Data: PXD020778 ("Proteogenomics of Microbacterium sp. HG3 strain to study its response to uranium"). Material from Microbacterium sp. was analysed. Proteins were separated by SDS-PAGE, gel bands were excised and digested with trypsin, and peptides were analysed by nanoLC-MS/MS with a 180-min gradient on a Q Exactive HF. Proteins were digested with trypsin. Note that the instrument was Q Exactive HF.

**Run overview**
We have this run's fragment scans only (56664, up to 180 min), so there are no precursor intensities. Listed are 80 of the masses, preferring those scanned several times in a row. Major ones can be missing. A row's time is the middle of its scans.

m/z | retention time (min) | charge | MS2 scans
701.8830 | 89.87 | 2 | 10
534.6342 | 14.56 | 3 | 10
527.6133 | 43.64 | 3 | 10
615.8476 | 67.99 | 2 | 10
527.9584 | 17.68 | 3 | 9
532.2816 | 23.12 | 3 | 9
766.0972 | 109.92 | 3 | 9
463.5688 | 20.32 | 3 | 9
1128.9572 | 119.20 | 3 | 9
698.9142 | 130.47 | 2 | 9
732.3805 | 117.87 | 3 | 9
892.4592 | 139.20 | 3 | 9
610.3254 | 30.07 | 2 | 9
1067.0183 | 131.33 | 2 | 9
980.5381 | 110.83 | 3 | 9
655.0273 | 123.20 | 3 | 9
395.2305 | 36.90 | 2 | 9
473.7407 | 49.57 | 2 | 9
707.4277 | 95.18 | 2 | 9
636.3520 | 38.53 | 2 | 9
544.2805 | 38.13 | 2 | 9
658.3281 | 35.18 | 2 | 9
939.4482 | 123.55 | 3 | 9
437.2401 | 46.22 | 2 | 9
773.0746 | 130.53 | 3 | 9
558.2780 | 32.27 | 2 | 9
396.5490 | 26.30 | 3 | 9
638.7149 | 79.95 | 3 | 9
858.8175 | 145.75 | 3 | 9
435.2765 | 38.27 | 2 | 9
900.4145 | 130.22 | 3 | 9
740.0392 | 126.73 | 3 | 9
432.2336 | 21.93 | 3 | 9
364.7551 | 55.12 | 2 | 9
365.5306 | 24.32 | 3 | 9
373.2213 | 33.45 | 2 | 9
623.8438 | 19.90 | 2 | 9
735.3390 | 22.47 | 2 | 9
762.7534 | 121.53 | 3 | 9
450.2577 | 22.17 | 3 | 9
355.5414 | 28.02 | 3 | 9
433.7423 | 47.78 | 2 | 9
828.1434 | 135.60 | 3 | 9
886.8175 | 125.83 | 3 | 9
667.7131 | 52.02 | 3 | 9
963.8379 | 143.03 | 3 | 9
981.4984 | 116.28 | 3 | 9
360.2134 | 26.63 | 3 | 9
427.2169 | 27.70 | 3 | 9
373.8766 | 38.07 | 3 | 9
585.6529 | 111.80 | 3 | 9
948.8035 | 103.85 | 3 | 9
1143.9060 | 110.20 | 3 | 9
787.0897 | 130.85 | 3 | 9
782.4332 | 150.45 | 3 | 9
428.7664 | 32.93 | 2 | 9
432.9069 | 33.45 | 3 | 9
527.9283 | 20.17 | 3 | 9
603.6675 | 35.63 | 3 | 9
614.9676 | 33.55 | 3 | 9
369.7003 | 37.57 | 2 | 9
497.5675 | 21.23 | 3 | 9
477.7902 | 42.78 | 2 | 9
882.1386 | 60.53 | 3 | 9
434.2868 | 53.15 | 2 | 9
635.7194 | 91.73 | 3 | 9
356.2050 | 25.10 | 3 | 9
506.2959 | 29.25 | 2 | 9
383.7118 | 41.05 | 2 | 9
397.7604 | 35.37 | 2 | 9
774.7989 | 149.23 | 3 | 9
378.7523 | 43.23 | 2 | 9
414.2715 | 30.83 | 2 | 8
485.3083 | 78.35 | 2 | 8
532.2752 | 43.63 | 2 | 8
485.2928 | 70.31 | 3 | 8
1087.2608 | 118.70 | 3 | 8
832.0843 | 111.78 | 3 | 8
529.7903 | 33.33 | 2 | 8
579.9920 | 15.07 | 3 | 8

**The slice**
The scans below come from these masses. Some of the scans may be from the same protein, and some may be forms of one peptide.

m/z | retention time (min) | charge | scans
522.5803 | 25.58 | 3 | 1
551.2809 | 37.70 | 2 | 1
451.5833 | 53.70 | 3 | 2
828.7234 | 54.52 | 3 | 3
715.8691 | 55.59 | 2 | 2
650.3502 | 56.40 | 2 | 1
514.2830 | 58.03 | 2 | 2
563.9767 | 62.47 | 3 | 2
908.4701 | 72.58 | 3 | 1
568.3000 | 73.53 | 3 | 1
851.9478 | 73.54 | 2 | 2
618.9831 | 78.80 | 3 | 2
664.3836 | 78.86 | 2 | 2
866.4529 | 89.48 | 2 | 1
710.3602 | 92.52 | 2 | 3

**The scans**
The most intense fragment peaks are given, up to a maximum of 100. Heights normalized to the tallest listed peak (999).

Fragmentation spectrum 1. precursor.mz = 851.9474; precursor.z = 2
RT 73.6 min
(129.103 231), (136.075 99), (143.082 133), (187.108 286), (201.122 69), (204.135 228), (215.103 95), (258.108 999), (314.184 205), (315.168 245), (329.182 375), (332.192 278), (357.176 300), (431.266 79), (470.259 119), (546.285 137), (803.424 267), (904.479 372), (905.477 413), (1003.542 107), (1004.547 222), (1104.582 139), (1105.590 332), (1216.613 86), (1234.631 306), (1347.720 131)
Best hit: AADVLETVTGTVDVQGK
Reliability: secure
Fragment assignments: 129.10 is y1-H2O | 143.08 is b2 | 187.11 is y2-NH3 | 201.12 is internal TV | 204.14 is y2 | 215.10 is internal DV | 258.11 is b3 | 314.18 is y3-H2O | 315.17 is y3-NH3 | 329.18 is a4 | 332.19 is y3 | 357.18 is b4 | 431.27 is y4 | 470.26 is b5 | 546.29 is y5 | 803.42 is y8 | 904.48 is y9 | 905.48 is y9 isotope | 1003.54 is y10 | 1104.58 is y11 | 1216.61 is y12-NH3

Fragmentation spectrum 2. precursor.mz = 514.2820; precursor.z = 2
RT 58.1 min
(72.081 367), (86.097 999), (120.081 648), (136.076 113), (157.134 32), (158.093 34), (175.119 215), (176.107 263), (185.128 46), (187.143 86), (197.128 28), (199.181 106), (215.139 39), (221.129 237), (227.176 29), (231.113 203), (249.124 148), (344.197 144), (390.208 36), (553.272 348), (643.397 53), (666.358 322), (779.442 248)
Best hit: FTLLYTNR
Reliability: secure
Protein: Phenylacetate-CoA oxygenase/reductase subunit PaaK (paaK, A0AAD3ZY30, Microbacterium maritypicum)
Fragment assignments: 86.10 is L/I immonium | 120.08 is F immonium | 136.08 is Y immonium | 158.09 is y1-NH3 | 175.12 is y1 | 187.14 is internal TL-CO | 197.13 is internal TL-H2O | 199.18 is internal LL-CO | 215.14 is internal TL | 221.13 is a2 | 227.18 is internal LL | 231.11 is b2-H2O | 249.12 is b2 | 344.20 is b3-H2O | 390.21 is y3 | 553.27 is y4 | 666.36 is y5 | 779.44 is y6

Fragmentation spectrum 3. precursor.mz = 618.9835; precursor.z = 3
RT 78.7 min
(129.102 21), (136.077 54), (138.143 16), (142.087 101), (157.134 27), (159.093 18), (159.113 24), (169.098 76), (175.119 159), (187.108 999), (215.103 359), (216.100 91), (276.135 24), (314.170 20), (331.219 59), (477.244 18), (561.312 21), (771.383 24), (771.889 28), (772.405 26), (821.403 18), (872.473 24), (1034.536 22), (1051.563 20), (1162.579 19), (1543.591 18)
Best hit: DVVSQFQYVVETERR
Reliability: probable
Protein: DUF2469 domain-containing protein (NMQ05_09630, A0ACD4B1N6, Microbacterium maritypicum)
Fragment assignments: 136.08 is Y immonium | 175.12 is y1 | 187.11 is a2 | 215.10 is b2 | 276.14 is internal QF | 314.17 is b3 | 331.22 is y2 | 561.31 is y4 | 771.38 is y12++ | 771.89 is y12++ isotope | 772.41 is y6-NH3 | 1034.54 is y8-NH3 | 1051.56 is y8 | 1162.58 is y9-NH3

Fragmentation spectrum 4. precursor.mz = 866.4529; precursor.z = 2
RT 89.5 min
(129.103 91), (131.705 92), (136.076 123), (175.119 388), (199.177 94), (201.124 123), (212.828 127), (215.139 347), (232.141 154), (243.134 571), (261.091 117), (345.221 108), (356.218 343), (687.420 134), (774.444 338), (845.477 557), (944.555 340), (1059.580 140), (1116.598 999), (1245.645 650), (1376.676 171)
Best hit: ELLMEGDVASAATVLGR
Reliability: secure
Fragment assignments: 175.12 is y1 | 201.12 is internal TV | 215.14 is a2 | 232.14 is y2 | 243.13 is b2 | 261.09 is internal ME | 345.22 is y3 | 356.22 is b3 | 687.42 is y7 | 774.44 is y8 | 845.48 is y9 | 944.56 is y10 | 1059.58 is y11 | 1116.60 is y12 | 1245.65 is y13 | 1376.68 is y14

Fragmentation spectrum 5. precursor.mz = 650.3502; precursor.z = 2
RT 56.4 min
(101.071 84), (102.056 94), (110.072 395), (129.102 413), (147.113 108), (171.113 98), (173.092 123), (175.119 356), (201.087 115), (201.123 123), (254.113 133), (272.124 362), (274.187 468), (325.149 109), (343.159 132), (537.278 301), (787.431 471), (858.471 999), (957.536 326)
Best hit: EAAAVAGVELDVR
Reliability: secure
Fragment assignments: 102.06 is a1 | 171.11 is internal AV | 173.09 is a2 | 175.12 is y1 | 201.09 is b2 | 254.11 is b3-H2O | 272.12 is b3 | 274.19 is y2 | 325.15 is b4-H2O | 343.16 is b4 | 787.43 is y7 | 858.47 is y8 | 957.54 is y9

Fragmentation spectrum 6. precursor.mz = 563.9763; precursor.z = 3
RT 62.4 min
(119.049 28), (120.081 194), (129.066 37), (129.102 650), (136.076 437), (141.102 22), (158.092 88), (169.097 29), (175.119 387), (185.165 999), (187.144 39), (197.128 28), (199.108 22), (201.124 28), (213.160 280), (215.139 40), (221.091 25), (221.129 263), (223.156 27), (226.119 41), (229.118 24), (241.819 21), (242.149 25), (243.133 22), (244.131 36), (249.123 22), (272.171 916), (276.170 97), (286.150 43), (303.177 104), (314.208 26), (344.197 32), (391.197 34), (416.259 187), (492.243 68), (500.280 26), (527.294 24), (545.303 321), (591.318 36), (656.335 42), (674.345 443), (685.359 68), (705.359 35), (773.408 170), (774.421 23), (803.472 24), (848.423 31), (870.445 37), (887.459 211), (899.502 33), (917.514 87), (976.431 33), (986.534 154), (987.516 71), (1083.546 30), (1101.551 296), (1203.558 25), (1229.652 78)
Best hit: VLTFKDVNVEELQR
Reliability: secure
Protein: DUF2469 domain-containing protein (NMQ05_09630, A0ACD4B1N6, Microbacterium maritypicum)
Fragment assignments: 120.08 is F immonium | 158.09 is y1-NH3 | 175.12 is y1 | 185.17 is a2 | 187.14 is internal LT-CO | 197.13 is internal LT-H2O | 201.12 is internal VE-CO | 213.16 is b2 | 215.14 is internal LT | 221.13 is internal TF-CO | 229.12 is internal VE | 242.15 is internal LQ | 243.13 is internal EL | 249.12 is internal TF | 276.17 is internal FK | 286.15 is y2-NH3 | 303.18 is y2 | 314.21 is b3 | 391.20 is internal FKD | 416.26 is y3 | 492.24 is internal TFKD | 500.28 is b9-NH3++ | 527.29 is y4-H2O | 545.30 is y4 | 656.34 is y5-H2O | 674.35 is y5 | 773.41 is y6 | 803.47 is b7 | 887.46 is y7 | 899.50 is b8-H2O | 917.51 is b8 | 986.53 is y8 | 1083.55 is y9-H2O | 1101.55 is y9 | 1229.65 is y10

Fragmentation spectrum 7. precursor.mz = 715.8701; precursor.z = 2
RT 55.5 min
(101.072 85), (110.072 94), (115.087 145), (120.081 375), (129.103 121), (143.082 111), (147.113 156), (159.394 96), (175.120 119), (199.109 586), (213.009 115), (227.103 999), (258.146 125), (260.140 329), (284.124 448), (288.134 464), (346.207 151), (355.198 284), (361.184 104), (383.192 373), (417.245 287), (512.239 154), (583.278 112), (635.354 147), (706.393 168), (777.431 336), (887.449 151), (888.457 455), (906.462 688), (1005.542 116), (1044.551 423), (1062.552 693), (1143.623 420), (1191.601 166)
Best hit: AAPEGVEAAFAAAQK
Reliability: secure
Fragment assignments: 101.07 is Q immonium | 115.09 is a2 | 120.08 is F immonium | 129.10 is y1-H2O | 143.08 is b2 | 147.11 is y1 | 199.11 is internal PE-CO | 227.10 is internal PE | 258.15 is y2-NH3 | 284.12 is internal PEG | 346.21 is y3 | 361.18 is internal AAFA | 383.19 is internal PEGV | 417.25 is y4 | 512.24 is internal PEGVE | 635.35 is y6 | 706.39 is y7 | 777.43 is y8 | 888.46 is y9-H2O | 906.46 is y9 | 1005.54 is y10 | 1044.55 is y11-H2O | 1062.55 is y11 | 1191.60 is y12

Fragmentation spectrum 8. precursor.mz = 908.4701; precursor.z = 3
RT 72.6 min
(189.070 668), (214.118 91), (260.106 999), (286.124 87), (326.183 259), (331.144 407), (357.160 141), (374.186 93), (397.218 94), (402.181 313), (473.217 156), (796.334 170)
Best hit: GMAAAAADHVAALDRPVSALYASPLER
Reliability: uncertain
Fragment assignments: 189.07 is b2 | 214.12 is internal AAA | 260.11 is b3 | 331.14 is b4 | 374.19 is a5 | 402.18 is b5 | 473.22 is b6 | 796.33 is b9

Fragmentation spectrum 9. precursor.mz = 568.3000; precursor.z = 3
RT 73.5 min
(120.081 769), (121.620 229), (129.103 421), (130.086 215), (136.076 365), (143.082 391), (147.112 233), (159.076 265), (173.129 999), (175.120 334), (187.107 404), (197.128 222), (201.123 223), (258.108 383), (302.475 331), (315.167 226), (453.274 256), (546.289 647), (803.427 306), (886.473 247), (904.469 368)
The same neutral mass as scan 1, at another charge and at about the same time. The peaks in common include that scan's b2, b3, y5, y8 and y9.
Best hit: AADVLETVTGTVDVQGK
Reliability: probable
Fragment assignments: 129.10 is y1-H2O | 130.09 is y1-NH3 | 143.08 is b2 | 147.11 is y1 | 159.08 is internal TG | 173.13 is internal TV-CO | 187.11 is y2-NH3 | 201.12 is internal TV | 258.11 is b3 | 315.17 is y3-NH3 | 546.29 is y5 | 803.43 is y8 | 886.47 is y9-H2O | 904.47 is y9

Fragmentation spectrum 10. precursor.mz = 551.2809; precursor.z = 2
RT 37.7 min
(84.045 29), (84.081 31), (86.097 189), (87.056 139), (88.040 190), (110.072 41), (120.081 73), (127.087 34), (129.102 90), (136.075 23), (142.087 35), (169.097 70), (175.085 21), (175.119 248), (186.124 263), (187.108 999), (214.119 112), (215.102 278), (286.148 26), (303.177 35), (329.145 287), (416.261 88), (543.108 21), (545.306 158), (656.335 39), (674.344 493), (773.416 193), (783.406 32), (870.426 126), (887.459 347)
Relative to scan 6, this peptide measures about 588.36 Da lighter. Recurring here: scan 6's y1, y2, y3, y4, y5, y6 and y7. Moved by the same mass: that scan's b8 to 329.15 (b3 here).
Best hit: DVNVEELQR
Reliability: secure
Protein: DUF2469 domain-containing protein (NMQ05_09630, A0ACD4B1N6, Microbacterium maritypicum)
Fragment assignments: 84.05 is E-H2O immonium | 86.10 is L/I immonium | 87.06 is N immonium | 88.04 is a1 | 175.12 is y1 | 186.12 is internal VN-CO | 187.11 is a2 | 214.12 is internal VN | 215.10 is b2 | 286.15 is y2-NH3 | 303.18 is y2 | 329.15 is b3 | 416.26 is y3 | 545.31 is y4 | 656.34 is y5-H2O | 674.34 is y5 | 773.42 is y6 | 870.43 is y7-NH3 | 887.46 is y7

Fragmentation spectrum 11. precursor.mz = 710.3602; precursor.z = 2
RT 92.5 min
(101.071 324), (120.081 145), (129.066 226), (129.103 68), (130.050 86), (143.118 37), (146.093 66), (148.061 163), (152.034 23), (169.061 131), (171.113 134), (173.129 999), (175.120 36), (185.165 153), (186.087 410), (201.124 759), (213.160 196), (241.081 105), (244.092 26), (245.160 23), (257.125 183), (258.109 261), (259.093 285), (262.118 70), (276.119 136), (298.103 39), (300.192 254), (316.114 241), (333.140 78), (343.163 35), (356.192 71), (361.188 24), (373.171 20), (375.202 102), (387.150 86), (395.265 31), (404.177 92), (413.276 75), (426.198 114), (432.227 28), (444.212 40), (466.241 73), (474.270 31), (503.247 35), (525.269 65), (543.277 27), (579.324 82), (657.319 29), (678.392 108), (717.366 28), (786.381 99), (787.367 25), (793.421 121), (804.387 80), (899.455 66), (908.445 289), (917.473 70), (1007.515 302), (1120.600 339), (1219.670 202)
Best hit: TVGDAVNFIVAGQE
Reliability: secure
Fragment assignments: 101.07 is Q immonium | 120.08 is F immonium | 129.07 is internal AG | 130.05 is y1-H2O | 143.12 is internal AV-CO | 148.06 is y1 | 171.11 is internal AV | 173.13 is a2 | 185.17 is internal IV-CO | 186.09 is internal GQ | 201.12 is b2 | 213.16 is internal IV | 244.09 is internal GDA | 257.13 is internal AGQ | 258.11 is y2-H2O | 259.09 is y2-NH3 | 262.12 is internal NF | 276.12 is y2 | 316.11 is y3-NH3 | 333.14 is y3 | 343.16 is internal VGDA | 356.19 is internal VAGQ | 361.19 is internal VNF | 373.17 is b4 | 375.20 is internal NFI | 387.15 is y4-NH3 | 404.18 is y4 | 426.20 is b5-H2O | 432.23 is internal AVNF | 444.21 is b5 | 474.27 is internal VNFI | 503.25 is y5 | 525.27 is b6-H2O | 543.28 is b6 | 657.32 is b7 | 786.38 is b8-H2O | 787.37 is b8-NH3 | 804.39 is b8 | 899.46 is b9-H2O | 917.47 is b9
Probable second peptide in the scan: TVVLVDDVLFSGR (2+), giving 175.12 is y1 | 300.19 is b3 | 413.28 is b4 | 466.24 is y4 | 579.32 is y5 | 678.39 is y6 | 793.42 is y7 | 908.45 is y8 | 1007.52 is y9 | 1120.60 is y10 | 1219.67 is y11

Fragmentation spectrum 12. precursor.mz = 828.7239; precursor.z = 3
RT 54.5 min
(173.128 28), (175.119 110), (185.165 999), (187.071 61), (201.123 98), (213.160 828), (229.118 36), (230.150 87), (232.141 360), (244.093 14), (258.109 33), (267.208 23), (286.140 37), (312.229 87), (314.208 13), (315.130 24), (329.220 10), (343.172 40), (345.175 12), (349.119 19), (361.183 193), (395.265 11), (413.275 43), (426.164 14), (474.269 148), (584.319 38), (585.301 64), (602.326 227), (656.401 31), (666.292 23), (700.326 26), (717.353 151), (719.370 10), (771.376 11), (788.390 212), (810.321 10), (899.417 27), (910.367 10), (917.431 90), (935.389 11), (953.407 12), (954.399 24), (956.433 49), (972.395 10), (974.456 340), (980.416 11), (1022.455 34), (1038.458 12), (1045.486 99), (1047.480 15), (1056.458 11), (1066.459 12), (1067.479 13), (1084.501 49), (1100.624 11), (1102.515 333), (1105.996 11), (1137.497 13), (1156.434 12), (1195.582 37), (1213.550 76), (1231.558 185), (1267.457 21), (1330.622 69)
Best hit: no confident match

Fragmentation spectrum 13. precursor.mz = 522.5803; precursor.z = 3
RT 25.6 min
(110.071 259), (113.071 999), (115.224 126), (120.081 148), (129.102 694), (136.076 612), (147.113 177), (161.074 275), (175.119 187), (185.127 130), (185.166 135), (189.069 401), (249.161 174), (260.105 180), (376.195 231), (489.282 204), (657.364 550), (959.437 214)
Best hit: GMAAIYPDEEKGER
Reliability: probable
Fragment assignments: 136.08 is Y immonium | 161.07 is a2 | 175.12 is y1 | 189.07 is b2 | 260.11 is b3 | 489.28 is y4 | 959.44 is y8

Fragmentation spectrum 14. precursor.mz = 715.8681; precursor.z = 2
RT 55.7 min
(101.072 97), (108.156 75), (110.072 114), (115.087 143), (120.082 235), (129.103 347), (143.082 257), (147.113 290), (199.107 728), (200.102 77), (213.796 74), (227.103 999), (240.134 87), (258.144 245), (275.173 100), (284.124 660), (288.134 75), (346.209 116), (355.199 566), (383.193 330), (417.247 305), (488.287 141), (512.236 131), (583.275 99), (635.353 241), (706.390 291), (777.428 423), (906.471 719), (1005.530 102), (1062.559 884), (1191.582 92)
Same precursor as scan 7 and at about the same time. Shared peaks include that scan's y3, y4, y6, y7, y8, y9, y10 and y11.
Best hit: AAPEGVEAAFAAAQK
Reliability: secure
Fragment assignments: 101.07 is Q immonium | 115.09 is a2 | 120.08 is F immonium | 129.10 is y1-H2O | 143.08 is b2 | 147.11 is y1 | 199.11 is internal PE-CO | 200.10 is internal AQ | 227.10 is internal PE | 240.13 is b3 | 258.14 is y2-NH3 | 275.17 is y2 | 284.12 is internal PEG | 346.21 is y3 | 383.19 is internal PEGV | 417.25 is y4 | 488.29 is y5 | 512.24 is internal PEGVE | 583.28 is internal PEGVEA | 635.35 is y6 | 706.39 is y7 | 777.43 is y8 | 906.47 is y9 | 1005.53 is y10 | 1062.56 is y11

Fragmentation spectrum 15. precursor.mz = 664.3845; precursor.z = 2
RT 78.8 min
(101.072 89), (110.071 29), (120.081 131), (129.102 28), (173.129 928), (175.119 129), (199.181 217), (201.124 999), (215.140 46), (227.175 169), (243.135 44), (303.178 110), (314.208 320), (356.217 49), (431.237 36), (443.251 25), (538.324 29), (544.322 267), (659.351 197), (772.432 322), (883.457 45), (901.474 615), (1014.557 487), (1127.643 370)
Best hit: TVLLEIDLQGAR
Reliability: secure
Protein: Guanylate kinase (gmk, A0ACD4BBA9, Microbacterium maritypicum)
Fragment assignments: 101.07 is Q immonium | 173.13 is a2 | 175.12 is y1 | 199.18 is internal LL-CO | 201.12 is b2 | 215.14 is internal LE-CO | 227.18 is internal LL | 243.14 is internal LE | 303.18 is y3 | 314.21 is b3 | 356.22 is internal LLE | 431.24 is y4 | 538.32 is b5-H2O | 544.32 is y5 | 659.35 is y6 | 772.43 is y7 | 883.46 is y8-H2O | 901.47 is y8 | 1014.56 is y9 | 1127.64 is y10

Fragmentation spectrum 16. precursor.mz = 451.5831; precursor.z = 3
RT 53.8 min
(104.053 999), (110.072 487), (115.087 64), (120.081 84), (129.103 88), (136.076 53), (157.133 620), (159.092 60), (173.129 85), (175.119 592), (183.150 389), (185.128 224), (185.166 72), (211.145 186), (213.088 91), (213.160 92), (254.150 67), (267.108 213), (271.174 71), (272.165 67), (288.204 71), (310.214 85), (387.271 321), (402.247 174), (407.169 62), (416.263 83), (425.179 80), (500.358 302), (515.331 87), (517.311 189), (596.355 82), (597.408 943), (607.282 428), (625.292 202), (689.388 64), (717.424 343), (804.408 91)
Best hit: HEGTISMPIVIR
Reliability: secure
Fragment assignments: 104.05 is M immonium | 110.07 is H immonium | 175.12 is y1 | 183.15 is internal PI-CO | 185.17 is internal IV-CO | 211.15 is internal PI | 213.16 is internal IV | 267.11 is b2 | 271.17 is y2-NH3 | 288.20 is y2 | 310.21 is internal PIV | 387.27 is y3 | 407.17 is b4-H2O | 425.18 is b4 | 500.36 is y4 | 597.41 is y5 | 607.28 is b6-H2O | 625.29 is b6

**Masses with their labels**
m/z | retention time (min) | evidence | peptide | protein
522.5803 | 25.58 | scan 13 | GMAAIYPDEEKGER | -
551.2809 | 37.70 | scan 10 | DVNVEELQR | DUF2469 domain-containing protein (A0ACD4B1N6)
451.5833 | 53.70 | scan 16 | HEGTISMPIVIR | -
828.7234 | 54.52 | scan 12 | not assigned | -
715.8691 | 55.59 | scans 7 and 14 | AAPEGVEAAFAAAQK | -
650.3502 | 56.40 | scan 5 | EAAAVAGVELDVR | -
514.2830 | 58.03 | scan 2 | FTLLYTNR | paaK
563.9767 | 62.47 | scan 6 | VLTFKDVNVEELQR | DUF2469 domain-containing protein (A0ACD4B1N6)
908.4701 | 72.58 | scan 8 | GMAAAAADHVAALDRPVSALYASPLER (uncertain) | -
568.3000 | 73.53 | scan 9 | AADVLETVTGTVDVQGK | -
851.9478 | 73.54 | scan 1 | AADVLETVTGTVDVQGK | -
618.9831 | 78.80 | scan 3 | DVVSQFQYVVETERR | DUF2469 domain-containing protein (A0ACD4B1N6)
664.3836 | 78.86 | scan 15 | TVLLEIDLQGAR | gmk
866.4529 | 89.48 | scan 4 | ELLMEGDVASAATVLGR | -
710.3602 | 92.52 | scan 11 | TVGDAVNFIVAGQE | -

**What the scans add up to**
- Scans 3, 6 and 10: 3 peptides of DUF2469 domain-containing protein (NMQ05_09630, A0ACD4B1N6, Microbacterium maritypicum). These scans cover residues 23-37 and 81-94 of its 108 residues.